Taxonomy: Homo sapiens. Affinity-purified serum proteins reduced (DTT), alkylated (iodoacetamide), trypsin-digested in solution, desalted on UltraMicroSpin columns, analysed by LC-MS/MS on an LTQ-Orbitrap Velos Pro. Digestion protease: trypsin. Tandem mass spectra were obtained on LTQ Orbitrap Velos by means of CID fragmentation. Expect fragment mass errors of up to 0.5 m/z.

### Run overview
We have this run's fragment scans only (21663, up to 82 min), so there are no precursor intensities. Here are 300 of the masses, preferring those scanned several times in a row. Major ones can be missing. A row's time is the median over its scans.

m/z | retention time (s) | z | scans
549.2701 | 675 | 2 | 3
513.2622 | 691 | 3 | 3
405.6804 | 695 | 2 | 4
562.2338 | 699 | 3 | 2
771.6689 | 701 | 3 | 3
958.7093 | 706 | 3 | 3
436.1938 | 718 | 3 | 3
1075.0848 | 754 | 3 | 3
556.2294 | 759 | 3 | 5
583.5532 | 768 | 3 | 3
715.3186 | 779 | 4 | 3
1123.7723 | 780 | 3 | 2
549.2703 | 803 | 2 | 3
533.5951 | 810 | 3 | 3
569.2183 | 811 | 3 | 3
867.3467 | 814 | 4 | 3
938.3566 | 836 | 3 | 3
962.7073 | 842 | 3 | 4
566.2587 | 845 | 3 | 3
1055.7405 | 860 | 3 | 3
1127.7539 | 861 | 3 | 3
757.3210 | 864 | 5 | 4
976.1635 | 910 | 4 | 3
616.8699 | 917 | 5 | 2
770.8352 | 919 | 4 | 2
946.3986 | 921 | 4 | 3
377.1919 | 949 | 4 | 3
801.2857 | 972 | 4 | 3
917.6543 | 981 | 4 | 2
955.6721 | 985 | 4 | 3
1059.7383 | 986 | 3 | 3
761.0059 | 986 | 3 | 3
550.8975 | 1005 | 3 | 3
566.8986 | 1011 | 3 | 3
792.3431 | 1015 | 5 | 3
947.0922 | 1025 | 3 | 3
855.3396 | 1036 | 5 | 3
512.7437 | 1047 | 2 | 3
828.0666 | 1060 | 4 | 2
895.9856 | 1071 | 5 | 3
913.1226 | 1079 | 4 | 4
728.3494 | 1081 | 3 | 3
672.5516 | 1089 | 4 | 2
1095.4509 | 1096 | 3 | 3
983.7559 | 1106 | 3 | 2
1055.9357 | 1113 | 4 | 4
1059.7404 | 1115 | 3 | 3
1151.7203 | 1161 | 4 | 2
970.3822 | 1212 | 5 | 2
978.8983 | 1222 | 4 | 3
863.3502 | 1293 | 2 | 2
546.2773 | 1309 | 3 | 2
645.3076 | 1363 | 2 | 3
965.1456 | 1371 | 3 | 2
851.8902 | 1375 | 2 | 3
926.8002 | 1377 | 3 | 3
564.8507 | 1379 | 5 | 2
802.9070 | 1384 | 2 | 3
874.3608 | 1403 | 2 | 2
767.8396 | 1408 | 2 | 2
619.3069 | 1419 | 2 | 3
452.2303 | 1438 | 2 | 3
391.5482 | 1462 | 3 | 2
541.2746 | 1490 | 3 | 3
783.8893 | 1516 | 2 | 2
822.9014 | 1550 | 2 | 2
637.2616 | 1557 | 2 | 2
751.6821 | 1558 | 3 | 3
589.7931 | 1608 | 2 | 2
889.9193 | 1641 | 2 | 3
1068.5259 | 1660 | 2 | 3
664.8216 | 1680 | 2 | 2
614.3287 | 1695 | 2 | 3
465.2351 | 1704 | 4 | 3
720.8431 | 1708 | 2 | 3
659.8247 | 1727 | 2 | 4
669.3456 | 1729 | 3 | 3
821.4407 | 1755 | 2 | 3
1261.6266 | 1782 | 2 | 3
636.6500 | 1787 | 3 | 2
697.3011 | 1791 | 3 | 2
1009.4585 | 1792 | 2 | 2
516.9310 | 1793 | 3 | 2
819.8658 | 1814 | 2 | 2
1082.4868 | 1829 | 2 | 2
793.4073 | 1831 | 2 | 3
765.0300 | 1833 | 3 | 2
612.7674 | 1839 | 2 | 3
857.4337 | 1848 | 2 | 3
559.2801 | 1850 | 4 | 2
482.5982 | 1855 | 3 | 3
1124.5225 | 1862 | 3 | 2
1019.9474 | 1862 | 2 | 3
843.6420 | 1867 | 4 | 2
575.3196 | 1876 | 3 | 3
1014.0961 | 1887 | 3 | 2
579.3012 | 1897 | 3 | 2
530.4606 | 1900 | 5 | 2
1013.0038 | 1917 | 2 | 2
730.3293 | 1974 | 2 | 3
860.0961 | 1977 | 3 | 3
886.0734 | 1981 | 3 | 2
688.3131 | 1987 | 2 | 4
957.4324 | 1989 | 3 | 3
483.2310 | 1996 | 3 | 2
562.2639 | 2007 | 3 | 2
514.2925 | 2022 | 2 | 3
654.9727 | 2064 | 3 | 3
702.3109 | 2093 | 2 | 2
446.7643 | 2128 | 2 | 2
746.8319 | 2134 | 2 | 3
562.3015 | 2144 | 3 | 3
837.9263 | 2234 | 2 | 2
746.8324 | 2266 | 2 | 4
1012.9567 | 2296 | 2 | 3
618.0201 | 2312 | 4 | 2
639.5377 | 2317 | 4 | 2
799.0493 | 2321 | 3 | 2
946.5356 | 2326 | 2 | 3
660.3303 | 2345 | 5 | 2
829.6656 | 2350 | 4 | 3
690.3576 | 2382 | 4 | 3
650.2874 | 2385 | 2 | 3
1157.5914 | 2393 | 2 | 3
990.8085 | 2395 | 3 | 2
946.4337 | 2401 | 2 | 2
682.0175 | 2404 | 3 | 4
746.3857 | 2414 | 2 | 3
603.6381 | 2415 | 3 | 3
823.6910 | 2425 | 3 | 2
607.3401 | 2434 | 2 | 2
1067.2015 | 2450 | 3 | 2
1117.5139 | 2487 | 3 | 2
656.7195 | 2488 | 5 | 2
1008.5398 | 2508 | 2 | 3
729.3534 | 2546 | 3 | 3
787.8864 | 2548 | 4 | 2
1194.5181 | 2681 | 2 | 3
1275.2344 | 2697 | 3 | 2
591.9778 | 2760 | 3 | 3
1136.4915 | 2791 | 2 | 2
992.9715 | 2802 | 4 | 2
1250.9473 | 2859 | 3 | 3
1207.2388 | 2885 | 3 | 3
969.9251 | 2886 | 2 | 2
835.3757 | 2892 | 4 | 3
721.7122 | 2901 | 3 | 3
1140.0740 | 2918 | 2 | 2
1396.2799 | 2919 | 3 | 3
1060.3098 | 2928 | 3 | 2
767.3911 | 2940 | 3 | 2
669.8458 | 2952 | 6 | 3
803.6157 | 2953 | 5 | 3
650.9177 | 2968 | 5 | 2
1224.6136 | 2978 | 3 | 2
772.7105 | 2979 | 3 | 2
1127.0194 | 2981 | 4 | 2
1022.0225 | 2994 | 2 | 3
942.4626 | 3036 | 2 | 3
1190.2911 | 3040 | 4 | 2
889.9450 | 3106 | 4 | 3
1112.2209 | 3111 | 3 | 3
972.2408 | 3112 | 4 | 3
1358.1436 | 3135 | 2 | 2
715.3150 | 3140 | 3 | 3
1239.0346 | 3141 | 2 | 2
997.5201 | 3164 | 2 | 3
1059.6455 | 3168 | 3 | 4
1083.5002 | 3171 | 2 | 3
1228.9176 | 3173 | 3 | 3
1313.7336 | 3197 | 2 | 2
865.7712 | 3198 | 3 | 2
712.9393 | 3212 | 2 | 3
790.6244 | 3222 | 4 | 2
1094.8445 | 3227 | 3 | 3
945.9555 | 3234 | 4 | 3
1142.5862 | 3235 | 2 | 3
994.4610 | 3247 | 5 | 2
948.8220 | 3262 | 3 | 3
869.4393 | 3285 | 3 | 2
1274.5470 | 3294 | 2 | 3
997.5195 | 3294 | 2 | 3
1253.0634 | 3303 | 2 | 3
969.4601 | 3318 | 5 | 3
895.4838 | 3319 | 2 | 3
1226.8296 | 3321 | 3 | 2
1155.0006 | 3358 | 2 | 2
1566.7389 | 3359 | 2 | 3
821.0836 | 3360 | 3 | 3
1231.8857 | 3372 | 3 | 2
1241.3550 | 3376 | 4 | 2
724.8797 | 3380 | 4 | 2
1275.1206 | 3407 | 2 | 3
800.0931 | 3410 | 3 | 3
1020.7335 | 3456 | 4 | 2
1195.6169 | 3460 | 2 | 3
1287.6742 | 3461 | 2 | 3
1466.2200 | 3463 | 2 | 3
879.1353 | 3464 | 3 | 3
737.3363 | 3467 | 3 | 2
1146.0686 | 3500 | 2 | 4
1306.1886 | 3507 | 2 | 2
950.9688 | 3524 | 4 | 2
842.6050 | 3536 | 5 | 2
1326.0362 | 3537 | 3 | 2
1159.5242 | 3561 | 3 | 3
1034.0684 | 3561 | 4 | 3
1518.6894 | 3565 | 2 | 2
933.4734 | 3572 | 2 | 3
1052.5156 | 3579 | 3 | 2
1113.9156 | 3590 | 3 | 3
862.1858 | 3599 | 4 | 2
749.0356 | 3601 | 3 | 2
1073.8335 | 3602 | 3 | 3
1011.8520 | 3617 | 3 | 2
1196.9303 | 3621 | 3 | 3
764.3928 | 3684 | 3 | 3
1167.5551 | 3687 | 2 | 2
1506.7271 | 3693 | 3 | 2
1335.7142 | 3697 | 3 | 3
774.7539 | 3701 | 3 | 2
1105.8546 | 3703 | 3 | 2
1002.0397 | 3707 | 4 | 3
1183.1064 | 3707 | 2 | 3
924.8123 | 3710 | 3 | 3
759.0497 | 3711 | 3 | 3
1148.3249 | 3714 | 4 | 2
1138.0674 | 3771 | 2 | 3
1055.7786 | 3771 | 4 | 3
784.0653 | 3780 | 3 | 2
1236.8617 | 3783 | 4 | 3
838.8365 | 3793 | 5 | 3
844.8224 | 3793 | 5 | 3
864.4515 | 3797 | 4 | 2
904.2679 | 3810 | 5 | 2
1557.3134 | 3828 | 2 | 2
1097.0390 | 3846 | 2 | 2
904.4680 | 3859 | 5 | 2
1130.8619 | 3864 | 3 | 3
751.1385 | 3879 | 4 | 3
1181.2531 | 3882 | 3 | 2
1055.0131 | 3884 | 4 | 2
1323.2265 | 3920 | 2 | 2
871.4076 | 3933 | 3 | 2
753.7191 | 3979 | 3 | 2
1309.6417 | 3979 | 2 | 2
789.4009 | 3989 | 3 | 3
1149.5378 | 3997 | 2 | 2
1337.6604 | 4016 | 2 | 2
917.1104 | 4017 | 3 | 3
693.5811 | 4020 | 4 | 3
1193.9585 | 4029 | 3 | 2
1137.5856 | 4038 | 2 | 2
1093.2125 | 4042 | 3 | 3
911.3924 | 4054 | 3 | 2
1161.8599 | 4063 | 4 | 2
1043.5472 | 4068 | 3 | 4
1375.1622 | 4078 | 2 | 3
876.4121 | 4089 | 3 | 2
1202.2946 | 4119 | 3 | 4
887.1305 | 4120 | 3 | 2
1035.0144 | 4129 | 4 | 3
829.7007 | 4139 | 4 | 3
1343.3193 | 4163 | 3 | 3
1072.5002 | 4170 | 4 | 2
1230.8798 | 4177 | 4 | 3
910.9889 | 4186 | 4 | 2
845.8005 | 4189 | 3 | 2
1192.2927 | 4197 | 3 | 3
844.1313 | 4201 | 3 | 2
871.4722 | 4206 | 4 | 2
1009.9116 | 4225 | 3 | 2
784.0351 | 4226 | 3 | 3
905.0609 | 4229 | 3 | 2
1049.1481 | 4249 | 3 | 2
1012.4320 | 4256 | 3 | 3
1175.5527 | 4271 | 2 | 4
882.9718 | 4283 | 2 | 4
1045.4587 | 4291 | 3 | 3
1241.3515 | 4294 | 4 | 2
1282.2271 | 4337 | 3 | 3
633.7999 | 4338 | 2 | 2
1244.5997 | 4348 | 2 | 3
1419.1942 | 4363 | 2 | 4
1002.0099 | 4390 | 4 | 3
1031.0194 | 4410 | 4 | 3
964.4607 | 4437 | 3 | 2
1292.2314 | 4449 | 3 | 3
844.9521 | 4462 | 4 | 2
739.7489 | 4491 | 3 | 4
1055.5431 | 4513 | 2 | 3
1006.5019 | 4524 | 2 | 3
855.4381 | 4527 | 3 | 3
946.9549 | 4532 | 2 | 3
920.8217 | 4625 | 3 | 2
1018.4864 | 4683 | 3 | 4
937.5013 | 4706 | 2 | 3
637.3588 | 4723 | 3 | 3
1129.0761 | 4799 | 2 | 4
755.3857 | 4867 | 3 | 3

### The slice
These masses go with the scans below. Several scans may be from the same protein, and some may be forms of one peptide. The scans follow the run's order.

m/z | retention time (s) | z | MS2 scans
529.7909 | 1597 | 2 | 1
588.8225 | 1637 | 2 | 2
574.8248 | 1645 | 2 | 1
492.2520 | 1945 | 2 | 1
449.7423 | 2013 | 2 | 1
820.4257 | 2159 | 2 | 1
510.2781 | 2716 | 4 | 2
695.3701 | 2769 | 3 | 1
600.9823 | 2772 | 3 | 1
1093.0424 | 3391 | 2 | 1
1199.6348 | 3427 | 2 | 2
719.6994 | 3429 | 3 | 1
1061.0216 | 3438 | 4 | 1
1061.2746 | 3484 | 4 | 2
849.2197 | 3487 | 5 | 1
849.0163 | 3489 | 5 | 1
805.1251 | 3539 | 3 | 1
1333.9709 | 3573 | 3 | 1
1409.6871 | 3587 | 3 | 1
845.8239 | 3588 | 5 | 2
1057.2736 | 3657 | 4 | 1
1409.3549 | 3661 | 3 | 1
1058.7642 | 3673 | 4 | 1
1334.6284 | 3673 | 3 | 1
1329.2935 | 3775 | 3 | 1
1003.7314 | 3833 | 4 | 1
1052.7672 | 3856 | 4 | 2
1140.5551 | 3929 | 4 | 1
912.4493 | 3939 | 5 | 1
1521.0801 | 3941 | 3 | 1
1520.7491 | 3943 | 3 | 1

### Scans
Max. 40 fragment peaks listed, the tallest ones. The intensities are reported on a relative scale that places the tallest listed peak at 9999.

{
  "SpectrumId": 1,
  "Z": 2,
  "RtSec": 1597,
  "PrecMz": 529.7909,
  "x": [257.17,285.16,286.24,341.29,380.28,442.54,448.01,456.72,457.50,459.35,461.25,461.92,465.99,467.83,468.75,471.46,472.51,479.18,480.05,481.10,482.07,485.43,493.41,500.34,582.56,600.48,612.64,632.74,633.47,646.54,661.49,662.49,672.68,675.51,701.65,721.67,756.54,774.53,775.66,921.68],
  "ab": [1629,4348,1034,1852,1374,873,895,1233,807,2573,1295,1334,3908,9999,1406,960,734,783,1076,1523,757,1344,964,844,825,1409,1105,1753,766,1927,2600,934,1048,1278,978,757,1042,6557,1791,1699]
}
Assignment: HFISDGVRK
Chance of being right: 0.99
Source protein: Complement C3 (C3, P01024)
Identified fragments:
y7	774.53
b2	285.16
y6	661.49
y4	459.35
y7 13C	775.66
y8	921.68
a2	257.17
b5	600.48
b3-H2O	380.28
b4	485.43
b7	756.54
y6 13C	662.49

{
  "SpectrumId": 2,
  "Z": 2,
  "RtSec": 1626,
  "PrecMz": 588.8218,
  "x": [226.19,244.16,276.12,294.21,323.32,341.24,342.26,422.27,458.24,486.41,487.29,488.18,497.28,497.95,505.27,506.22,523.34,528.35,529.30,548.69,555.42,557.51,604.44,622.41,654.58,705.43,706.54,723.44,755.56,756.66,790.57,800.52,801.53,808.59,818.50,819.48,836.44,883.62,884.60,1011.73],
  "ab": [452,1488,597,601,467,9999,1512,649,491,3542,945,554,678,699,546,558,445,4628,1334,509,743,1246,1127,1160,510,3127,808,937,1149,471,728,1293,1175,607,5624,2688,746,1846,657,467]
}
Assignment: [Formyl]-HQQTVTIPPK
Chance of being right: 0.90
Source protein: Complement C3 (C3, P01024)
Identified fragments:
y3	341.24
b7-H2O	818.50
b6-H2O	705.43
y8	883.62
y2	244.16
b5	622.41
y7	755.56
b5-H2O	604.44
b6	723.44
b6-H2O 13C	706.54
b7	836.44
y5	555.42
y8 13C	884.60
b3	422.27
a7	808.59
b2	294.21
b2-H2O	276.12
b4-NH3	506.22
b4-H2O	505.27
y6	654.58
y7 13C	756.66
y3-H2O	323.32
y9	1011.73
y2-H2O	226.19
b4	523.34

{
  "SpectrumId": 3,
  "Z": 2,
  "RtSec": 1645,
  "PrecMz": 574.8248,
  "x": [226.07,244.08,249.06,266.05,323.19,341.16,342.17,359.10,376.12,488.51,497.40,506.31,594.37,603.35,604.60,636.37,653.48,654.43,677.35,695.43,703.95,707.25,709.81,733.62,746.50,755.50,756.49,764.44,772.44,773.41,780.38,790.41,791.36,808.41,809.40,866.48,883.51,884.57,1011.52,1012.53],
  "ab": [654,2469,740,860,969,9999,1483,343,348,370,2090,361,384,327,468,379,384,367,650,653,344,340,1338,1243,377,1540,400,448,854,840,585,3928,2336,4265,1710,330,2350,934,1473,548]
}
Relative to scan 2, this peptide measures about 27.99 Da lighter. Shared peaks include scan 2's y2, y3, y7, y8 and y9. Moved by the same mass: scan 2's b2 to 266.05, b5 to 594.37, b6 to 695.43, b7 to 808.41.
Assignment: HQQTVTIPPK
Chance of being right: 0.99
Source protein: Complement C3 (C3, P01024)
Identified fragments:
y3	341.16
b7	808.41
b7-H2O	790.41
y2	244.08
y8	883.51
y9-H2O^2	497.40
b7 13C	809.40
y7	755.50
y9	1011.52
y3-H2O	323.19
y8 13C	884.57
b2	266.05
b2-NH3	249.06
y2-H2O	226.07
b6	695.43
b6-H2O	677.35
a7	780.38
y9 13C	1012.53
y7 13C	756.49
b5	594.37
y6-H2O	636.37
y9^2	506.31
b3-H2O	376.12
y8-NH3	866.48

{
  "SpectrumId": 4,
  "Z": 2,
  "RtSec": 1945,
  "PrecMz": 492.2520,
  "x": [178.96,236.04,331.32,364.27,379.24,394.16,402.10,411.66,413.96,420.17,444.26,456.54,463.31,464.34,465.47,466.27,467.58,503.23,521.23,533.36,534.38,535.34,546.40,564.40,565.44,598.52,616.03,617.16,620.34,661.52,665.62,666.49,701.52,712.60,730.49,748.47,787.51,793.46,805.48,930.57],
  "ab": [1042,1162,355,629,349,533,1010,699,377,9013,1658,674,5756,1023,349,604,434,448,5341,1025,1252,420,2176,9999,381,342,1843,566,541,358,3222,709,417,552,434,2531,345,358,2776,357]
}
Assignment: HLIVTPSGC[Carbamidomethyl]
Chance of being right: 0.99
Source protein: Complement C3 (C3, P01024)
Identified fragments:
b5	564.40
y4	420.17
b4	463.31
y5	521.23
b8	805.48
b7	748.47
b5-H2O	546.40
y2	236.04
y1	178.96
b4 13C	464.34
y4-H2O	402.10
b3	364.27
y6	620.34
y5-H2O	503.23
b7-H2O	730.49
b5 13C	565.44
b6	661.52
b8-H2O	787.51

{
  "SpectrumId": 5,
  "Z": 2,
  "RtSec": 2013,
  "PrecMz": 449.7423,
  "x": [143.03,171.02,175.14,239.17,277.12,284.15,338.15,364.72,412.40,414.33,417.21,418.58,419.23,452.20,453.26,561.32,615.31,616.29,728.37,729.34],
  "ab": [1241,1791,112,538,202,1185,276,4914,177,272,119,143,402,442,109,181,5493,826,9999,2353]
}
Assignment: AVLYNYR
Chance of being right: 0.99
Source protein: Complement C3 (C3, P01024)
Identified fragments:
y5	728.37
y4	615.31
y5^2	364.72
y5 13C	729.34
b2	171.02
a2	143.03
b3	284.15
y4 13C	616.29
y3	452.20
a4	419.23
y2	338.15
y6^2	414.33
b5	561.32
y1	175.14
y3 13C	453.26

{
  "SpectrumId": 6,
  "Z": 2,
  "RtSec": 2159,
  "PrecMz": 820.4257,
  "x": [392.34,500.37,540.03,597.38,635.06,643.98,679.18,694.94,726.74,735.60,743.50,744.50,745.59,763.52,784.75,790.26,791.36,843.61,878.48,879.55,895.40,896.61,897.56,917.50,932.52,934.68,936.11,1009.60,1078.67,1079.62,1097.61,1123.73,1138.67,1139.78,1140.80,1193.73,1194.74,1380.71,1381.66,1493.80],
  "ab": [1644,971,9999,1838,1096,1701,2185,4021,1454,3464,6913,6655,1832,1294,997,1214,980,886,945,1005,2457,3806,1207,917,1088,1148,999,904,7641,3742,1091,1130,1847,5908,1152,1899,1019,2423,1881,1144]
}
Assignment: AVLYN[Deamidated]YRQNQELK
Chance of being right: 0.80
Not ruled out: AVLYNYRQ[Deamidated]NQELK (prob. 0.15)
Source protein: Complement C3 (C3, P01024)
Identified fragments for the leading candidate:
y8^2	540.03
y8	1078.67
y8 13C	1079.62
y11^2	735.60
b11	1380.71
y10^2	679.18
y9	1193.73
b11 13C	1381.66
y9^2	597.38
b12	1493.80
b9	1123.73
y9 13C	1194.74
y4-NH3	500.37
b8	1009.60

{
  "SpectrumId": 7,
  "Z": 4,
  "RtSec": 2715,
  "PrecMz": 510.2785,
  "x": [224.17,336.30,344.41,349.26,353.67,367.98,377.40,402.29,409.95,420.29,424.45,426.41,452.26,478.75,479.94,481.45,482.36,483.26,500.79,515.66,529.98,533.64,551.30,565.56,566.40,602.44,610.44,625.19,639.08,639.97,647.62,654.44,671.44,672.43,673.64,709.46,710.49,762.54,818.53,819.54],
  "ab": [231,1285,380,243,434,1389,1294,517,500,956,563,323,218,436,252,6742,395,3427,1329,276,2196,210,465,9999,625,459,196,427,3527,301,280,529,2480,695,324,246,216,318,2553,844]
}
Assignment: no reliable match

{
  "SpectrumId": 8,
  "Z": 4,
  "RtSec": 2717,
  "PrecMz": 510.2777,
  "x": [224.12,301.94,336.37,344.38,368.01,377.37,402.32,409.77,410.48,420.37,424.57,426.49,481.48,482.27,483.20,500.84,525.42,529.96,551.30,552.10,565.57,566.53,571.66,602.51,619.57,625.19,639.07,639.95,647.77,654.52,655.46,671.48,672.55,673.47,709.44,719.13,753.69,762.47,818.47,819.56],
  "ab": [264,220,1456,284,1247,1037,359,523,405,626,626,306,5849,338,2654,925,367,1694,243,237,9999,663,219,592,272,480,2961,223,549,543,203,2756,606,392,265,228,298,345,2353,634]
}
Assignment: VRVELLHNPAFC[Carbamidomethyl]S[Dehydrated]LATTK
Chance of being right: 0.15
Not ruled out: VRVELLHNPAFC[Carbamidomethyl]SLATT[Dehydrated]K (prob. 0.10); VRVELLHNPAFC[Carbamidomethyl]SLAT[Dehydrated]TK (prob. 0.10)
Source protein: Complement C3 (C3, P01024), if the peptide is right
Identified fragments for the leading candidate:
b10^2	565.57
b8^2 or y13^3	481.48
b11^2	639.07
b9^2	529.96
b10^3	377.37
y4	420.37
y6	602.51
y4-H2O	402.32
y7	762.47

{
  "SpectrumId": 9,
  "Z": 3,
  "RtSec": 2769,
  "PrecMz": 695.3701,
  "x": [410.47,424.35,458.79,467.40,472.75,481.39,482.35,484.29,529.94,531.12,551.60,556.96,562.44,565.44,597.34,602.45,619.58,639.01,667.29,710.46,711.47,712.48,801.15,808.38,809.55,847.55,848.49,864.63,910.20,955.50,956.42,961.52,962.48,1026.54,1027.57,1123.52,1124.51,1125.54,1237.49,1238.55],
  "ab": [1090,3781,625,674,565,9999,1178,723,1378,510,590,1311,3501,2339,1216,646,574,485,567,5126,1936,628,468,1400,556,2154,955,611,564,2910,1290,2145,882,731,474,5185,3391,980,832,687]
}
Assignment: VRVELLHNPAFC[Carbamidomethyl]S[Formyl]LATTK
Chance of being right: 0.20
Not ruled out: VRVELLHNPAFC[Carbamidomethyl]SLAT[Formyl]TK (prob. 0.10); VRVELLHNPAFC[Carbamidomethyl]SLATT[Formyl]K (prob. 0.10)
Source protein: Complement C3 (C3, P01024), if the peptide is right
Identified fragments for the leading candidate:
b8^2	481.39
y10	1123.52
b6	710.46
b7^2	424.35
y10^2	562.44
y10 13C	1124.51
y8	955.50
b10^2	565.44
b7	847.55
b8	961.52
b6 13C	711.47
y7	808.38
b9^2	529.94
y8 13C	956.42
b5	597.34
b7 13C	848.49
b8 13C	962.48
y11	1237.49
y9	1026.54
b4	484.29
y11 13C	1238.55
y11^2	619.58
b16-H2O^2	910.20
y7 13C	809.55
b11^2	639.01
y9 13C	1027.57
y14^2	801.15

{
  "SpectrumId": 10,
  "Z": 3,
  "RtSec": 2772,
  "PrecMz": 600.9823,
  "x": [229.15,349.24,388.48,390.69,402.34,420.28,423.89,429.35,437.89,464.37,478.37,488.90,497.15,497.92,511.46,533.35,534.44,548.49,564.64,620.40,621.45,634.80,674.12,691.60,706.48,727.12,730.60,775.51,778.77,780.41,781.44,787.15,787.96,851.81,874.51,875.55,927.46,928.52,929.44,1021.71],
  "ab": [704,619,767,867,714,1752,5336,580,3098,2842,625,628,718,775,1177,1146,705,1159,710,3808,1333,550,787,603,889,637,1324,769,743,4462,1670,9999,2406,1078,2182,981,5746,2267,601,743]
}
Assignment: VELLHNPAFC[Carbamidomethyl]SLATTK
Chance of being right: 0.99
Source protein: Complement C3 (C3, P01024)
Identified fragments:
y14^2	787.15
y8	927.46
y7	780.41
y6	620.40
b8^2	437.89
y8^2	464.37
y8 13C	928.52
b8	874.51
y4	420.28
y7 13C	781.44
y6 13C	621.45
y13^2	730.60
b9^2	511.46
y10^2	548.49
y5	533.35
y15^2	851.81
b8 13C	875.55
b6	706.48
y7^2	390.69
y12^2	674.12
a7	775.51
b9	1021.71
b2	229.15
b13^2	727.12
y3	349.24
b12^2	691.60
b11^2	634.80

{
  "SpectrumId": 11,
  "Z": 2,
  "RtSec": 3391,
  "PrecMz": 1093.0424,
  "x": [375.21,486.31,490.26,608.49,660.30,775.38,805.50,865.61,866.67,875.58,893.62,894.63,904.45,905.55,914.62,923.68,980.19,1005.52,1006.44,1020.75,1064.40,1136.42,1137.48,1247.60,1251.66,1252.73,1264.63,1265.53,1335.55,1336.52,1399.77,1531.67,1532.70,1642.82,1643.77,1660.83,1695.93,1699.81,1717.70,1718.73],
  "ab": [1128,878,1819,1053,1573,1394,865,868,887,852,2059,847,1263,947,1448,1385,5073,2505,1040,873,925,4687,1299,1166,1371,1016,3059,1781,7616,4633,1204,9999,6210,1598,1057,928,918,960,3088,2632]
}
Assignment: ILLQGT[Formyl]PVAQMTEDAVDAER
Chance of being right: 0.90
Source protein: Complement C3 (C3, P01024)
Identified fragments:
y14	1531.67
y12	1335.55
y14 13C	1532.70
y18^2	980.19
y10	1136.42
y12 13C	1336.52
y16	1717.70
y11	1264.63
y16 13C	1718.73
y9	1005.52
a9	893.62
y4	490.26
y11 13C	1265.53
y15-H2O	1642.82
y6	660.30
y17-H2O^2	914.62
y7	775.38
y17^2	923.68
y10 13C	1137.48
y8	904.45
y11-NH3	1247.60
y3	375.21
y9 13C	1006.44
y16-H2O	1699.81
y15	1660.83
b16	1695.93

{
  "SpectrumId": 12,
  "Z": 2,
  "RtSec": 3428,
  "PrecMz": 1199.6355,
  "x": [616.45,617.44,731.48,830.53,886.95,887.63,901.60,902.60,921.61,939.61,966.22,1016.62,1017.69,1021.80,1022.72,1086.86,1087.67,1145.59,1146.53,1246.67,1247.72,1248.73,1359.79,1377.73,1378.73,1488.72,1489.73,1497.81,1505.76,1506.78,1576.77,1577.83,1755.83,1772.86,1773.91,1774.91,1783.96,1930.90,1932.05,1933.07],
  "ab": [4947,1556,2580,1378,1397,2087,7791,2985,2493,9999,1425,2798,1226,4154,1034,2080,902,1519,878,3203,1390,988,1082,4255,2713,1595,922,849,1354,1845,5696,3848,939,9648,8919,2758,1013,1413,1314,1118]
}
Assignment: ILLQGTPVAQMTEDAVDAERLK
Chance of being right: 0.98
Source protein: Complement C3 (C3, P01024)
Identified fragments:
y16	1772.86
y16 13C	1773.91
y8	901.60
y14	1576.77
y5	616.45
y12	1377.73
b10	1021.80
y14 13C	1577.83
y11	1246.67
y8 13C	902.60
y9	1016.62
y12 13C	1378.73
y6	731.48
y20^2	1086.86
y13-NH3	1488.72
y5 13C	617.44
y10	1145.59
y18^2	966.22
y18	1930.90
y16^2	886.95
y11 13C	1247.72
y7	830.53
y13	1505.76
y18 13C	1932.05
y9 13C	1017.69
y12-H2O	1359.79
b10 13C	1022.72
y16-NH3	1755.83
y13-NH3 13C	1489.73
y10 13C	1146.53
b14	1497.81

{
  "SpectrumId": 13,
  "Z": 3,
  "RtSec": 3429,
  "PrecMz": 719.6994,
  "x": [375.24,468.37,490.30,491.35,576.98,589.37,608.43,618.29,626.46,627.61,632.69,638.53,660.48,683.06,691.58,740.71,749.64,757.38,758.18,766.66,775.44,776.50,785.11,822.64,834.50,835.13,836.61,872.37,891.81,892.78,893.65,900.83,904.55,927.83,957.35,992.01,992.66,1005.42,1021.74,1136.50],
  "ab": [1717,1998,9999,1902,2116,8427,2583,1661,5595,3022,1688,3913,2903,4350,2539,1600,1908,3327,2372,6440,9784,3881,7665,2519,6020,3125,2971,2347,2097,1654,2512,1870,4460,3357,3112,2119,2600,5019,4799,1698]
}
Compared with scan 11, this peptide measures about 27.99 Da lighter. The peaks in common include that scan's y3, y4, y6, y7, y8, y9 and y10.
Assignment: ILLQGTPVAQMTEDAVDAER
Chance of being right: 0.99
Source protein: Complement C3 (C3, P01024)
Identified fragments:
y4	490.30
y7	775.44
y5	589.37
b15^2	785.11
y14^2	766.66
b16^2	834.50
b6	626.46
y9	1005.42
b10	1021.74
y8	904.55
b13-H2O^2	683.06
y7 13C	776.50
b18^2	927.83
y16-H2O^2	836.61
y6	660.48
b6-H2O	608.43
b8	822.64
b9	893.65
b19^2	992.01
b11^2	576.98
b4	468.37
b14^2	749.64
y4 13C	491.35
y3	375.24
y10	1136.50
y11^2	632.69
b14-H2O^2	740.71

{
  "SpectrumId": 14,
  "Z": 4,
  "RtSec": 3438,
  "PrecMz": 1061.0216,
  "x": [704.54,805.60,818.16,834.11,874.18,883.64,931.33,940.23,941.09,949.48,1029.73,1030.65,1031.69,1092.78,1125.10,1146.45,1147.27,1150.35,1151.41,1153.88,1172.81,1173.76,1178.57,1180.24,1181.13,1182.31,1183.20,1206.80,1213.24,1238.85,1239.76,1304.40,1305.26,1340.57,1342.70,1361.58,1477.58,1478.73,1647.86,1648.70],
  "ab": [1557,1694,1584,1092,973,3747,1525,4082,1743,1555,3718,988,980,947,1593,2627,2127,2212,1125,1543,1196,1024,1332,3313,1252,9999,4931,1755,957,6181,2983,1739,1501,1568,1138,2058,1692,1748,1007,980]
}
Assignment: LKHLIVTPSGC[Carbamidomethyl]GEQNMIGM[Oxidation]TPTVIAVHYLDETEQWEK
Chance of being right: 0.90
Source protein: Complement C3 (C3, P01024)
Identified fragments:
y20^2	1182.31
y21^2	1238.85
b17^2	940.23
b16^2	883.64
y17^2 or b10-NH3	1029.73
y31^3	1180.24
y30^3	1146.45
y23^2	1361.58
b11	1206.80
y11 13C	1478.73
y22^2	1304.40
b7	805.60
y11	1477.58
b15^2	818.16
y10	1340.57
b6	704.54
y7	949.48
y19^2	1153.88
y13	1647.86
y13 13C	1648.70
y32^3	1213.24
b20^2	1092.78

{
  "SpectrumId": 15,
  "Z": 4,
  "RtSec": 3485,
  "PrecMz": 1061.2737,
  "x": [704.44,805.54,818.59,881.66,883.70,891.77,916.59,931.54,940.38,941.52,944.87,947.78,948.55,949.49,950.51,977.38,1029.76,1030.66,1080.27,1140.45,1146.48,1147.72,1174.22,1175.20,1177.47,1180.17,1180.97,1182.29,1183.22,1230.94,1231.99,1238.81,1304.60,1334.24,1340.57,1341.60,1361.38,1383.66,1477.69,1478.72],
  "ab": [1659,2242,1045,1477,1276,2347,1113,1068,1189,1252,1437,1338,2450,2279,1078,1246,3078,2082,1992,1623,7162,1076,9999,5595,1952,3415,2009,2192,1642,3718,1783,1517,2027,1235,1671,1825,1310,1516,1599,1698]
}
Assignment: LKHLIVTPSGC[Carbamidomethyl]GEQNM[Oxidation]IGMTPTVIAVHYLDETEQWEK selected as M+1
Chance of being right: 0.75
Not ruled out: LKHLIVTPSGC[Carbamidomethyl]GEQN[Deamidated]M[Oxidation]IGMTPTVIAVHYLDETEQWEK (prob. 0.10)
Source protein: Complement C3 (C3, P01024)
Identified fragments for the leading candidate:
y20^2	1174.22
y30^3	1146.48
y21^2	1230.94
y31^3	1180.17
y17^2	1029.76
b7	805.54
y22^2	1304.60
y18^2	1080.27
y9	1177.47
y11 13C	1478.72
y10	1340.57
b6	704.44
y11	1477.69
y23^2	1361.38
y35^3	1334.24

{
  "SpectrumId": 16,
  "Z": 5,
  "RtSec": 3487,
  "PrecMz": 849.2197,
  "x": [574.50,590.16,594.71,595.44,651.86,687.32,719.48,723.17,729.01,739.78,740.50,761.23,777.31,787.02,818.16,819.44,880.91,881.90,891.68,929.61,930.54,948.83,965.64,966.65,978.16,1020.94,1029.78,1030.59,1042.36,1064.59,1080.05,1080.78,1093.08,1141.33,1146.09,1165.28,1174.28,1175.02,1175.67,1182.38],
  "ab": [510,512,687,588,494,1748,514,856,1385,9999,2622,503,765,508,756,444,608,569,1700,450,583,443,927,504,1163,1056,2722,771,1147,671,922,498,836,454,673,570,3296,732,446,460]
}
Assignment: LKHLIVTPSGC[Carbamidomethyl]GEQNM[Oxidation]IGMTPTVIAVHYLDETEQWEK selected as M+1
Chance of being right: 0.70
Not ruled out: LKHLIVTPSGC[Carbamidomethyl]GEQN[Deamidated]M[Oxidation]IGMTPTVIAVHYLDETEQWEK (prob. 0.10); LKHLIVTPSGC[Carbamidomethyl]GEQ[Deamidated]NM[Oxidation]IGMTPTVIAVHYLDETEQWEK (prob. 0.05)
Source protein: Complement C3 (C3, P01024)
Identified fragments for the leading candidate:
y11^2	739.78
y20^2	1174.28
y17^2 or b10-NH3	1029.78
b6-NH3	687.32
b16^2	891.68
b20^3	729.01
b19^2	1042.36
y18^2	1080.05
y8	1064.59
y15^2	930.54
y5	719.48
y4	590.16

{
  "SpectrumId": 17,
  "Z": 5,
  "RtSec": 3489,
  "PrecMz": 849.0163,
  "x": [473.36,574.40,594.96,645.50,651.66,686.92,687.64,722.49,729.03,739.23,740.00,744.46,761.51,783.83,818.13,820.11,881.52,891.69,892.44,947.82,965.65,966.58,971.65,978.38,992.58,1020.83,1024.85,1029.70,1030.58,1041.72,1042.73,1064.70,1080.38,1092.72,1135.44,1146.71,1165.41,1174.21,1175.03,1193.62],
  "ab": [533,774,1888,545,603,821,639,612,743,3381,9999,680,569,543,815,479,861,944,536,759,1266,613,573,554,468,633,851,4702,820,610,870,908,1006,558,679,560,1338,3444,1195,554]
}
Assignment: LKHLIVTPSGC[Carbamidomethyl]GEQNM[Oxidation]IGMTPTVIAVHYLDETEQWEK
Chance of being right: 0.85
Not ruled out: LKHLIVTPSGC[Carbamidomethyl]GEQNMIGM[Oxidation]TPTVIAVHYLDETEQWEK (prob. 0.05)
Source protein: Complement C3 (C3, P01024)
Identified fragments for the leading candidate:
y17^2 or b10-NH3	1029.70
y20^2	1174.21
y11^2	739.23
y20-H2O^2 or y20-NH3^2	1165.41
y18^2	1080.38
b16^2	891.69
y8	1064.70
b15^2	818.13
b9-H2O	971.65
b20^2	1092.72

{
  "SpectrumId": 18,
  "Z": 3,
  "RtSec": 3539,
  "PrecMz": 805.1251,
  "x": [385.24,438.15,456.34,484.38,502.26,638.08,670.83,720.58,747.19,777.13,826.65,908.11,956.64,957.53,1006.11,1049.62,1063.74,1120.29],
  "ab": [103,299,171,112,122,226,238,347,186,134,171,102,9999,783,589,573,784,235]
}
Assignment: SSLS[Formyl]VPYVIVPLKTGLQEVEVK
Chance of being right: 0.15
Not ruled out: S[Formyl]SLSVPYVIVPLKTGLQEVEVK (prob. 0.10); SS[Formyl]LSVPYVIVPLKTGLQEVEVK (prob. 0.10)
Source protein: Complement C3 (C3, P01024), if the peptide is right
Identified fragments for the leading candidate:
y17^2	956.64
y19^2	1063.74
y18^2	1006.11
y13^2	720.58
y12^2	670.83
y20^2	1120.29
y17^3	638.08
b5	502.26

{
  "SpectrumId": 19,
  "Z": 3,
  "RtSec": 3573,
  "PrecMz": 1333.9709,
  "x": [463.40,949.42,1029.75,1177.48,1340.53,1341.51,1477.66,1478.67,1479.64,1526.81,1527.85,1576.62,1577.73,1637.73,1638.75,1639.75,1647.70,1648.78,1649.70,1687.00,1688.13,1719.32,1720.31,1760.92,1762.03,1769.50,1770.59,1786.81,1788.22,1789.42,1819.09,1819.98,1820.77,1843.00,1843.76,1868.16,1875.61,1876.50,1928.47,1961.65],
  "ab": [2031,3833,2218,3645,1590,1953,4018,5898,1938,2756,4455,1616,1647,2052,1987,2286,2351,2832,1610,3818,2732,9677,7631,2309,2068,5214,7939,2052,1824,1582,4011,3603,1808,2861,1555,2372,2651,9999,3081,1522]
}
Compared with scan 14, the neutral mass is about 241.17 Da lighter. The peaks in common include that scan's y7, y10, y11 and y13. Shifted by that mass: scan 14's b6 to 463.40 (b4 here).
Assignment: HLIVTPSGC[Carbamidomethyl]GEQNMIGM[Oxidation]TPTVIAVHYLDETEQWEK
Chance of being right: 0.50
Not ruled out: HLIVTPSGC[Carbamidomethyl]GEQNM[Oxidation]IGMTPTVIAVHYLDETEQWEK (prob. 0.35)
Source protein: Complement C3 (C3, P01024)
Identified fragments for the leading candidate:
y31^2	1769.50
y11	1477.66
y32^2	1819.09
y7	949.42
y9	1177.48
y13 13C	1648.78
y33^2	1875.61
y13	1647.70
y17^2	1029.75
b15	1637.73
b4	463.40
b15 13C	1638.75
y12 13C	1577.73
y12	1576.62
y10	1340.53

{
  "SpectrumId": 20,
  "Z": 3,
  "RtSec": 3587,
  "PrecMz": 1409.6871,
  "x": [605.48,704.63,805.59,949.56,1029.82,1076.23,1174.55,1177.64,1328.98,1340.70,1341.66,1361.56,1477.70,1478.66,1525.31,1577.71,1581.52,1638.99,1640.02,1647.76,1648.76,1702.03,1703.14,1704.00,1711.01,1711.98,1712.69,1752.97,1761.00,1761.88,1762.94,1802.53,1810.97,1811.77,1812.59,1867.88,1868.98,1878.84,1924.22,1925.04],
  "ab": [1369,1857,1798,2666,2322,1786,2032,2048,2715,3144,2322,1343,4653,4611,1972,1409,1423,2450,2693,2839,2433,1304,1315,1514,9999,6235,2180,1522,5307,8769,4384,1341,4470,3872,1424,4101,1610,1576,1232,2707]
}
Assignment: LKHLIVTPSGC[Carbamidomethyl]GEQN[Deamidated]MIGMTPTVIAVHYLDETEQ[Deamidated]WEK
Chance of being right: 0.30
Not ruled out: LKHLIVTPSGC[Carbamidomethyl]GEQ[Deamidated]NMIGMTPTVIAVHYLDETEQWEK selected as M+1 (prob. 0.30); LKHLIVTPSGC[Carbamidomethyl]GEQ[Deamidated]NMIGMTPTVIAVHYLDETEQ[Deamidated]WEK (prob. 0.15); LKHLIVTPSGC[Carbamidomethyl]GEQNMIGMTPTVIAVHYLDETEQ[Deamidated]WEK selected as M+1 (prob. 0.05)
Source protein: Complement C3 (C3, P01024)
Identified fragments for the leading candidate:
y14	1761.88
y11	1478.66
y14 13C	1762.94
y33^2	1867.88
y34^2	1925.04
y13	1648.76
y10	1341.66
y20^2	1174.55
b28^2	1525.31
b6	704.63
b7	805.59
b20-H2O^2	1076.23
b31^2	1704.00
y12	1577.71
b5	605.48

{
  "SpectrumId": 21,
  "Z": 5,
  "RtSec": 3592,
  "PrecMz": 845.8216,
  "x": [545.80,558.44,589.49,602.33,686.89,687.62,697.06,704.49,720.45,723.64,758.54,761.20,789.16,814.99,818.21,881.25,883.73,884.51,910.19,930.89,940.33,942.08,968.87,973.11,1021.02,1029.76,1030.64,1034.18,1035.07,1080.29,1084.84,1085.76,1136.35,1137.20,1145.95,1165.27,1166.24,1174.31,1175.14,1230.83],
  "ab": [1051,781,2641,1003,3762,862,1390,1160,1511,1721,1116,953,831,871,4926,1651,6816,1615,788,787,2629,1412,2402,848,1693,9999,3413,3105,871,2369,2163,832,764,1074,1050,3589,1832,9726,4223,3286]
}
Against scan 17, this peptide measures about 15.97 Da lighter. Shared peaks include scan 17's b15^2, y18^2 and y20^2. Shifted by that mass, divided by the ion's charge: scan 17's b16^2 to 883.73, b20^2 to 1084.84.
Assignment: LKHLIVTPSGC[Carbamidomethyl]GEQNMIGMTPTVIAVHYLDETEQWEK
Chance of being right: 0.90
Source protein: Complement C3 (C3, P01024)
Identified fragments:
y17^2	1029.76
y20^2	1174.31
b16^2	883.73
b15^2	818.21
y21^2	1230.83
b19^2	1034.18
y9^2	589.49
b17^2	940.33
b18^2	968.87
y18^2	1080.29
b20^2	1084.84
b20^3	723.64
y14^2	881.25
y18^3	720.45
b13^2	697.06
b6	704.49
y19^2	1145.95
b14^2	761.20
y12^2	789.16

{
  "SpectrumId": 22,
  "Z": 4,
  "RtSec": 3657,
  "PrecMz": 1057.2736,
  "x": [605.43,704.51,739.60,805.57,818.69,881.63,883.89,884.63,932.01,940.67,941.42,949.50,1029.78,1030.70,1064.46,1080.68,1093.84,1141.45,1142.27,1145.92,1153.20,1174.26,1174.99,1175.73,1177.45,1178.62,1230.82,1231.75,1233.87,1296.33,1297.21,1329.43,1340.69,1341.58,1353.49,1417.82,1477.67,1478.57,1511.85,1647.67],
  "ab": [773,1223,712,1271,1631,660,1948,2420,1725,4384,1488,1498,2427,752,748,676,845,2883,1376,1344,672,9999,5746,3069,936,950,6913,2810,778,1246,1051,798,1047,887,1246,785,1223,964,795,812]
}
Relative to scan 21, this peptide measures about 0.99 Da heavier. Shared peaks include scan 21's b6, b15^2, b16^2, b17^2, y19^2, y20^2 and y21^2.
Assignment: LKHLIVTPSGC[Carbamidomethyl]GEQN[Deamidated]MIGMTPTVIAVHYLDETEQWEK
Chance of being right: 0.65
Not ruled out: LKHLIVTPSGC[Carbamidomethyl]GEQ[Deamidated]NMIGMTPTVIAVHYLDETEQWEK (prob. 0.25)
Source protein: Complement C3 (C3, P01024)
Identified fragments for the leading candidate:
y20^2	1174.26
y21^2	1230.82
y31^3	1174.99
b17^2	940.67
y30^3	1141.45
y17^2 or b10-NH3	1029.78
b8-H2O	884.63
b16^2	883.89
b15^2	818.69
y7	949.50
y19^2	1145.92
b7	805.57
y22^2	1296.33
y23^2	1353.49
b6	704.51
y11	1477.67
y10	1340.69
y11 13C	1478.57
a11	1178.62
y9	1177.45
y10 13C	1341.58
y13	1647.67
y24^2	1417.82
b23^2	1233.87
b5	605.43
y8	1064.46
y11^2	739.60

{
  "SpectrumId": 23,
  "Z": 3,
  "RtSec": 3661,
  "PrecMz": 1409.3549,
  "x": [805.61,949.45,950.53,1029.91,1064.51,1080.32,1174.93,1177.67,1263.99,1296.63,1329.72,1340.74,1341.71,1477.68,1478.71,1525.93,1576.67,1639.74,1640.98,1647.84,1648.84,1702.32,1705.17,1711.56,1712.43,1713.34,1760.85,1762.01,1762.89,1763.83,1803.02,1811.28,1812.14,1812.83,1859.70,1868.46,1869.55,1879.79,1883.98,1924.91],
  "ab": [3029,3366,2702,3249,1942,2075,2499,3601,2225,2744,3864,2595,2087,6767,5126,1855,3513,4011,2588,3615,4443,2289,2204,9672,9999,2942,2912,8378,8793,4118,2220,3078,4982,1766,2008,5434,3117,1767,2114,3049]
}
Assignment: LKHLIVTPSGC[Carbamidomethyl]GEQN[Deamidated]MIGMTPTVIAVHYLDETEQWEK
Chance of being right: 0.30
Not ruled out: LKHLIVTPSGC[Carbamidomethyl]GEQ[Deamidated]NMIGMTPTVIAVHYLDETEQWEK (prob. 0.15)
Source protein: Complement C3 (C3, P01024), if the peptide is right
Identified fragments for the leading candidate:
y30^2	1711.56
y31^2	1762.01
y11	1477.68
y11 13C	1478.71
y13 13C	1648.84
b30^2	1639.74
y13	1647.84
y9	1177.67
y12	1576.67
y7	949.45
y32^2	1811.28
y34^2	1924.91
b7	805.61
y14	1760.85
y10	1340.74
y31^3 or b22-H2O^2	1174.93
y30-H2O^2	1702.32
y10 13C	1341.71
y18^2	1080.32
y15 or y33-NH3^2	1859.70
y8	1064.51
b17	1879.79

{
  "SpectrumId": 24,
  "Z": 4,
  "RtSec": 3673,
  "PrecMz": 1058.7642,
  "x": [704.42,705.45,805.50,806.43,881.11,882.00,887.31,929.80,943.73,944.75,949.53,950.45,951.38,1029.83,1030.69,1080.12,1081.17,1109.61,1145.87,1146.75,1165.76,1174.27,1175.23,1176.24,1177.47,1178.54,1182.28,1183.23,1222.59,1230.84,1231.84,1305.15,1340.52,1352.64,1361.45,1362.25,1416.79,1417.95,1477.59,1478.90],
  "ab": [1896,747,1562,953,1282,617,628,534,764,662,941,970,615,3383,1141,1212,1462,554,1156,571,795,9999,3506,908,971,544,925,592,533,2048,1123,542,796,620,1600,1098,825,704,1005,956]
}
Assignment: LKHLIVTPSGC[Trioxidation]GEQNM[Oxidation]IGMTPTVIAVHYLDETEQWEK
Chance of being right: 0.30
Source protein: Complement C3 (C3, P01024), if the peptide is right
Identified fragments:
y20^2	1174.27
y17^2	1029.83
y21^2	1230.84
b6	704.42
y23^2	1361.45
b7	805.50
y14^2	881.11
y18^2	1080.12
y19^2	1145.87
y11	1477.59
y9	1177.47
y24^3	950.45
b7 13C	806.43
y7	949.53
y10	1340.52
b6 13C	705.45
y9 13C	1178.54

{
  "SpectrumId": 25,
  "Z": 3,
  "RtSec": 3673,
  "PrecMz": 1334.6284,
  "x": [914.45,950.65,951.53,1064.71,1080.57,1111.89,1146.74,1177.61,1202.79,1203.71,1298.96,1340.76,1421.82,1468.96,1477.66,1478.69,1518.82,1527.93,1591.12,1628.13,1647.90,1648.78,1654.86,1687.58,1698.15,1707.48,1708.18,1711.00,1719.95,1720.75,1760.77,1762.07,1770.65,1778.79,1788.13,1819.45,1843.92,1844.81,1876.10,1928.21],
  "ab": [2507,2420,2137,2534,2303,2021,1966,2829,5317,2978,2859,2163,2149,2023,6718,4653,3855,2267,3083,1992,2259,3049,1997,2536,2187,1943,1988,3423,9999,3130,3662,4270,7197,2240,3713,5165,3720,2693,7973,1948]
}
Assignment: HLIVTPSGC[Carbamidomethyl]GEQN[Deamidated]M[Oxidation]IGMTPTVIAVHYLDETEQWEK selected as M+1
Chance of being right: 0.35
Not ruled out: HLIVTPSGC[Carbamidomethyl]GEQN[Deamidated]M[Oxidation]IGMTPTVIAVHYLDETEQ[Deamidated]WEK (prob. 0.20); HLIVTPSGC[Carbamidomethyl]GEQN[Deamidated]MIGM[Oxidation]TPTVIAVHYLDETEQ[Deamidated]WEK (prob. 0.15); HLIVTPSGC[Carbamidomethyl]GEQ[Deamidated]NM[Oxidation]IGMTPTVIAVHYLDETEQ[Deamidated]WEK (prob. 0.10)
Source protein: Complement C3 (C3, P01024), if the peptide is right
Identified fragments for the leading candidate:
y33^2	1876.10
b32^2	1770.65
y11	1477.66
y32^2	1819.45
y11 13C	1478.69
y26^2	1518.82
y14	1760.77
b29^2	1591.12
y9	1177.61
y8	1064.71
y13	1647.90
y10	1340.76
b15	1654.86
y30^3	1146.74
b34^2	1928.21

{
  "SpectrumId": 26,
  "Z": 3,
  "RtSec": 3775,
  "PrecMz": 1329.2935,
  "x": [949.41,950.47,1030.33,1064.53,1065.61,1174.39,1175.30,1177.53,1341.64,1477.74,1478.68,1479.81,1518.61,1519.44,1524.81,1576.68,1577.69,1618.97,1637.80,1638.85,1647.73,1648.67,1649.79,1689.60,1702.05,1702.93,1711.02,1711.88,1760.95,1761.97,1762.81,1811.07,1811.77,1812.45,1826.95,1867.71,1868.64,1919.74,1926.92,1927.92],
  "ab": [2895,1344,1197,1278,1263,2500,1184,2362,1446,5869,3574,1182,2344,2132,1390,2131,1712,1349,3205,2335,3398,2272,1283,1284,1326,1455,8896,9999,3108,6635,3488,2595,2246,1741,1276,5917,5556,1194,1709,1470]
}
Assignment: HLIVTPSGC[Carbamidomethyl]GEQN[Deamidated]MIGMTPTVIAVHYLDETEQ[Deamidated]WEK
Chance of being right: 0.35
Not ruled out: HLIVTPSGC[Carbamidomethyl]GEQ[Deamidated]NMIGMTPTVIAVHYLDETEQ[Deamidated]WEK (prob. 0.20); HLIVTPSGC[Carbamidomethyl]GEQ[Deamidated]NMIGMTPTVIAVHYLDETEQWEK selected as M+1 (prob. 0.10); HLIVTPSGC[Carbamidomethyl]GEQNMIGMTPTVIAVHYLDETEQ[Deamidated]WEK selected as M+1 (prob. 0.05)
Source protein: Complement C3 (C3, P01024), if the peptide is right
Identified fragments for the leading candidate:
y14	1761.97
y14 13C	1762.81
b28^2	1518.61
y32^2	1811.77
y10	1341.64
b31-H2O^2	1689.60
b17	1826.95
y17^2	1030.33

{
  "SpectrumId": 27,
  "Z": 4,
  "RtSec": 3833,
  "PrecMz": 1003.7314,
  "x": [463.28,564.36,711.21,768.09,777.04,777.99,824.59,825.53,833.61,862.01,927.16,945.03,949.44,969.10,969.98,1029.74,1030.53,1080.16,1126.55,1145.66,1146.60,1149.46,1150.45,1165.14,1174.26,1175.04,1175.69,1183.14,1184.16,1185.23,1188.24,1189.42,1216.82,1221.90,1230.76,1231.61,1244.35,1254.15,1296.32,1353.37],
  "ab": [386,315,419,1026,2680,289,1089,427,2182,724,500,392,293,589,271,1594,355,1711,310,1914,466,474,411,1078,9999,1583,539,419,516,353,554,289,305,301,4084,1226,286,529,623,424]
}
Relative to scan 21, this peptide measures about 213.18 Da lighter. The peaks in common include scan 21's y17^2, y18^2, y19^2, y20^2 and y21^2. Shifted by that mass, divided by the ion's charge: that scan's b16^2 to 777.04 (b14^2 here), b18^2 to 862.01 (b16^2 here).
Assignment: HLIVTPS[Formyl]GC[Carbamidomethyl]GEQNMIGMTPTVIAVHYLDETEQWEK
Chance of being right: 0.70
Not ruled out: HLIVT[Formyl]PSGC[Carbamidomethyl]GEQNMIGMTPTVIAVHYLDETEQWEK (prob. 0.05)
Source protein: Complement C3 (C3, P01024), if the peptide is right
Identified fragments for the leading candidate:
y20^2	1174.26
y21^2	1230.76
b14^2	777.04
b15^2 or b8	833.61
y19^2	1145.66
y18^2	1080.16
y17^2	1029.74
y13^2 or b15-H2O^2	824.59
y20-H2O^2	1165.14
b14-H2O^2	768.09
b16^2	862.01
y22^2	1296.32
b18-H2O^2	969.10
y23^2	1353.37
b22^2	1183.14
b4	463.28
b5	564.36
b21^2	1126.55
y7	949.44

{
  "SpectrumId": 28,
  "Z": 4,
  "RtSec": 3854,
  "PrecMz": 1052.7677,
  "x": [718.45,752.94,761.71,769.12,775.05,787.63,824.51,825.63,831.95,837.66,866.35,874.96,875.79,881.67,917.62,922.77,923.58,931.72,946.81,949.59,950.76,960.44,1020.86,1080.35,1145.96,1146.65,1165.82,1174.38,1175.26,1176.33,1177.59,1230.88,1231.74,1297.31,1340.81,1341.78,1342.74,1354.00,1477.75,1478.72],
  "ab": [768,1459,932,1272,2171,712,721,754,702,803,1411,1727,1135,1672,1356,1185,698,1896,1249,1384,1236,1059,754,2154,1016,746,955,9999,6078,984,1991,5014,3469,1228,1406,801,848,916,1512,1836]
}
Assignment: LKHLIVTPSGC[Carbamidomethyl]GEQN[Ammonia-loss]MIGMTPTVIAVHYLDETEQWEK
Chance of being right: 0.25
Not ruled out: LKHLIVTPSGC[Carbamidomethyl]GEQ[Ammonia-loss]NMIGMTPTVIAVHYLDETEQWEK (prob. 0.10)
Source protein: Complement C3 (C3, P01024), if the peptide is right
Identified fragments for the leading candidate:
y20^2	1174.38
y21^2	1230.88
y18^2	1080.35
y9	1177.59
b17^2	931.72
b16^2	874.96
y11	1477.75
y10	1340.81
y7	949.59
b18^2	960.44
y19^2	1145.96
y10 13C	1341.78
y13^2	824.51
b7-H2O	787.63

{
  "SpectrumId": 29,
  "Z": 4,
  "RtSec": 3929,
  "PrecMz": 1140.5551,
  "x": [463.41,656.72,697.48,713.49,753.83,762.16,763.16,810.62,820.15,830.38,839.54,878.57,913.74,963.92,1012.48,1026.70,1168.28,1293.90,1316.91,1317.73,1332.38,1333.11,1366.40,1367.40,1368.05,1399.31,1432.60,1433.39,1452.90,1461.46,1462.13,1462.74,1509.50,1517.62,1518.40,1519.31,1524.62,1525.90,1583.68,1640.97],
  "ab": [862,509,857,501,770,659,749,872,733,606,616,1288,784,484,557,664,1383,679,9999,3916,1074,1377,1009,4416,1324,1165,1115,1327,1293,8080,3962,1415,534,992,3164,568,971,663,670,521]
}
Assignment: HLIVTPSGC[Carbamidomethyl]GEQNMIGMTPTVIAVHYLDETEQ[Deamidated]WEKFGLEK
Chance of being right: 0.30
Not ruled out: HLIVTPSGC[Carbamidomethyl]GEQNMIGMTPTVIAVHYLDETEQWEKFGLEK selected as M+1 (prob. 0.25); HLIVTPSGC[Carbamidomethyl]GEQN[Deamidated]MIGMTPTVIAVHYLDETEQWEKFGLEK (prob. 0.05)
Source protein: Complement C3 (C3, P01024), if the peptide is right
Identified fragments for the leading candidate:
y22^2	1316.91
y23^2	1367.40
y25^2	1462.13
y26^2 or b28^2	1518.40
y24^2	1433.39
y25-H2O^2	1452.90
y22^3	878.57
y37^3	1399.31
y12 or b14	1524.62
b4	463.41
b13^2	697.48
b17^2	913.74
y27^2	1583.68
y28^2	1640.97
b18^2	963.92

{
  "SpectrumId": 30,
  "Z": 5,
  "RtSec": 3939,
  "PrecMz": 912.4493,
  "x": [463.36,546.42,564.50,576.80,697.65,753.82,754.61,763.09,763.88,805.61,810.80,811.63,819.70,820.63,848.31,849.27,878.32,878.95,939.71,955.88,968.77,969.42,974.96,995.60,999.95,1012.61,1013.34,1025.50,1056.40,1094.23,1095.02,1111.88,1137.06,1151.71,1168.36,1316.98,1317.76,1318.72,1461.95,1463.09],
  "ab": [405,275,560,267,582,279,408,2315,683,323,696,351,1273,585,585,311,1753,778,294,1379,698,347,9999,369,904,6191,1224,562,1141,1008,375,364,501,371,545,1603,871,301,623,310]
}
Compared with scan 4, the neutral mass is about 3574.72 Da heavier. Recurring here: that scan's b4, b5 and b8.
Assignment: HLIVTPSGC[Carbamidomethyl]GEQNMIGMTPTVIAVHYLDETEQWEKFGLEK
Chance of being right: 0.90
Source protein: Complement C3 (C3, P01024)
Identified fragments:
y25^3	974.96
b14^2	763.09
y22^3	878.32
y22^2	1316.98
y24^3	955.88
b15^2 or y13^2	819.70
y28^3	1094.23
b5	564.50
b4	463.36
b11	1151.71
b8	805.61
b5-H2O	546.42

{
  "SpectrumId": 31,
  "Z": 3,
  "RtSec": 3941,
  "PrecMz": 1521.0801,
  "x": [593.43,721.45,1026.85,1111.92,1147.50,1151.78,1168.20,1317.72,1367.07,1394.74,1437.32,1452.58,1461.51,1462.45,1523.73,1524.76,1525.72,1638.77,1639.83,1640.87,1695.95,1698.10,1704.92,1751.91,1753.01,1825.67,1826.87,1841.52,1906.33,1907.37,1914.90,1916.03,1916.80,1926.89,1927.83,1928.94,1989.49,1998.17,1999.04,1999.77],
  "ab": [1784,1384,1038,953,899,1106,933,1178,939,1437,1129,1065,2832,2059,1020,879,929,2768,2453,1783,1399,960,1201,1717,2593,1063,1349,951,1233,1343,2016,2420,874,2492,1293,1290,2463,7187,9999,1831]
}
Assignment: HLIVTPSGC[Carbamidomethyl]GEQNMIGMTPTVIAVHYLDETEQWEKFGLEK selected as M+3
Chance of being right: 0.70
Not ruled out: HLIVTPSGC[Carbamidomethyl]GEQN[Deamidated]MIGMTPTVIAVHYLDETEQWEKFGLEK selected as M+2 (prob. 0.15)
Source protein: Complement C3 (C3, P01024)
Identified fragments for the leading candidate:
y35^2	1998.17
y25^2	1461.51
y13	1638.77
b32-H2O^2	1753.01
b18	1926.89
y13 13C	1639.83
y15 13C	1916.03
y15	1914.90
y5	593.43
y14	1751.91
y11	1394.74
y6	721.45
b18 13C	1927.83
y33^2	1906.33
y12	1523.73
b31^2	1698.10
y23^2	1367.07
y19^2	1168.20

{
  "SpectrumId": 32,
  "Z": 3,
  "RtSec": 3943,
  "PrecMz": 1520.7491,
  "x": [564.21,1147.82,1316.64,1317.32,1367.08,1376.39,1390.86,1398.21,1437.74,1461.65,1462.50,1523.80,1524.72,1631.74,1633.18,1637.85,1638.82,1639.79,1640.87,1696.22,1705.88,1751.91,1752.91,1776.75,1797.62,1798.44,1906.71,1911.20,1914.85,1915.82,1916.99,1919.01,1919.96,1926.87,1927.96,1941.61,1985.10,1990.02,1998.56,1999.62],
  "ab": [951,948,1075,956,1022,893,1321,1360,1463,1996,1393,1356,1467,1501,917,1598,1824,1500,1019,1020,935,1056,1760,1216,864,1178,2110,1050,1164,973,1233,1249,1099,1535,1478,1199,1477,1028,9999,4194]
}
Assignment: HLIVTPSGC[Carbamidomethyl]GEQNMIGMTPTVIAVHYLDETEQWEKFGLEK selected as M+2
Chance of being right: 0.40
Not ruled out: HLIVTPSGC[Carbamidomethyl]GEQN[Deamidated]MIGMTPTVIAVHYLDETEQWEKFGLEK selected as M+1 (prob. 0.35); HLIVTPSGC[Carbamidomethyl]GEQNMIGMTPTVIAVHYLDETEQ[Deamidated]WEKFGLEK selected as M+1 (prob. 0.10)
Source protein: Complement C3 (C3, P01024)
Identified fragments for the leading candidate:
y25^2	1461.65
y13	1638.82
b32-H2O^2	1752.91
b15	1637.85
b18	1926.87
y13 13C	1639.79
b18 13C	1927.96
b14	1524.72
y12	1523.80
b37^3	1390.86
y15	1914.85
y22^2	1316.64
y14	1751.91
y23^2	1367.08
y15 13C	1915.82
b30^2	1633.18
y31^2	1797.62

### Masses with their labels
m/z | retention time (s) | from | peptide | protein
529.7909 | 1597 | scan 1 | HFISDGVRK | C3
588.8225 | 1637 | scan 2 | [Formyl]-HQQTVTIPPK | C3
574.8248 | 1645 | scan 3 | HQQTVTIPPK | C3
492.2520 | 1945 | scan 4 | HLIVTPSGC[Carbamidomethyl] | C3
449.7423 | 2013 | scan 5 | AVLYNYR | C3
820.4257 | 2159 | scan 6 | AVLYN[Deamidated]YRQNQELK (site uncertain) | C3
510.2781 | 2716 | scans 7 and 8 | VRVELLHNPAFC[Carbamidomethyl]S[Dehydrated]LATTK (only a guess) | C3, if the peptide is right
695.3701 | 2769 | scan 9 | VRVELLHNPAFC[Carbamidomethyl]S[Formyl]LATTK (only a guess) | C3, if the peptide is right
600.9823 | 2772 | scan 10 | VELLHNPAFC[Carbamidomethyl]SLATTK | C3
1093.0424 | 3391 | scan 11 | ILLQGT[Formyl]PVAQMTEDAVDAER | C3
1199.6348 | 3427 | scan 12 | ILLQGTPVAQMTEDAVDAERLK | C3
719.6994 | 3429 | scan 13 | ILLQGTPVAQMTEDAVDAER | C3
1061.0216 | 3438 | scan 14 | LKHLIVTPSGC[Carbamidomethyl]GEQNMIGM[Oxidation]TPTVIAVHYLDETEQWEK | C3
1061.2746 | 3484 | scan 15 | LKHLIVTPSGC[Carbamidomethyl]GEQNM[Oxidation]IGMTPTVIAVHYLDETEQWEK selected as M+1 (modification uncertain) | C3
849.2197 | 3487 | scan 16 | LKHLIVTPSGC[Carbamidomethyl]GEQNM[Oxidation]IGMTPTVIAVHYLDETEQWEK selected as M+1 (modification uncertain) | C3
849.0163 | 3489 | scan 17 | LKHLIVTPSGC[Carbamidomethyl]GEQNM[Oxidation]IGMTPTVIAVHYLDETEQWEK (site uncertain) | C3
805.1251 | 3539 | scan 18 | SSLS[Formyl]VPYVIVPLKTGLQEVEVK (only a guess) | C3, if the peptide is right
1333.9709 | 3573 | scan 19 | HLIVTPSGC[Carbamidomethyl]GEQNMIGM[Oxidation]TPTVIAVHYLDETEQWEK (site uncertain) | C3
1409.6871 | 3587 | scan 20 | LKHLIVTPSGC[Carbamidomethyl]GEQN[Deamidated]MIGMTPTVIAVHYLDETEQ[Deamidated]WEK (modification uncertain) | C3
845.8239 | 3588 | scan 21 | LKHLIVTPSGC[Carbamidomethyl]GEQNMIGMTPTVIAVHYLDETEQWEK | C3
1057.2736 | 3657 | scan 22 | LKHLIVTPSGC[Carbamidomethyl]GEQN[Deamidated]MIGMTPTVIAVHYLDETEQWEK (site uncertain) | C3
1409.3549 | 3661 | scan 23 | LKHLIVTPSGC[Carbamidomethyl]GEQN[Deamidated]MIGMTPTVIAVHYLDETEQWEK (only a guess) | C3, if the peptide is right
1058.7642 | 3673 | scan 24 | LKHLIVTPSGC[Trioxidation]GEQNM[Oxidation]IGMTPTVIAVHYLDETEQWEK (only a guess) | C3, if the peptide is right
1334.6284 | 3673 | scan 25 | HLIVTPSGC[Carbamidomethyl]GEQN[Deamidated]M[Oxidation]IGMTPTVIAVHYLDETEQWEK selected as M+1 (only a guess) | C3, if the peptide is right
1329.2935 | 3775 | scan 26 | HLIVTPSGC[Carbamidomethyl]GEQN[Deamidated]MIGMTPTVIAVHYLDETEQ[Deamidated]WEK (only a guess) | C3, if the peptide is right
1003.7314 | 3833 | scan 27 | HLIVTPS[Formyl]GC[Carbamidomethyl]GEQNMIGMTPTVIAVHYLDETEQWEK (uncertain) | C3, if the peptide is right
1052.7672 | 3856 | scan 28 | LKHLIVTPSGC[Carbamidomethyl]GEQN[Ammonia-loss]MIGMTPTVIAVHYLDETEQWEK (only a guess) | C3, if the peptide is right
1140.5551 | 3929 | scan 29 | HLIVTPSGC[Carbamidomethyl]GEQNMIGMTPTVIAVHYLDETEQ[Deamidated]WEKFGLEK (only a guess) | C3, if the peptide is right
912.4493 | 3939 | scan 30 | HLIVTPSGC[Carbamidomethyl]GEQNMIGMTPTVIAVHYLDETEQWEKFGLEK | C3
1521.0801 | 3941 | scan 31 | HLIVTPSGC[Carbamidomethyl]GEQNMIGMTPTVIAVHYLDETEQWEKFGLEK selected as M+3 (uncertain) | C3
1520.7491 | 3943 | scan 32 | HLIVTPSGC[Carbamidomethyl]GEQNMIGMTPTVIAVHYLDETEQWEKFGLEK selected as M+2 (uncertain) | C3

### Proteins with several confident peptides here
- Scans 1, 2, 3, 4, 5, 6, 10, 11, 12, 13, 14, 15, 16, 17, 19, 20, 21, 22, 30, 31 and 32: 11 peptides of Complement C3 (C3, P01024). These scans cover residues 849-861, 864-879, 882-891, 919-927 and 980-1041 of its 1663 residues. Scans 8, 9, 18, 23, 24, 25, 26, 27, 28 and 29 may belong here too.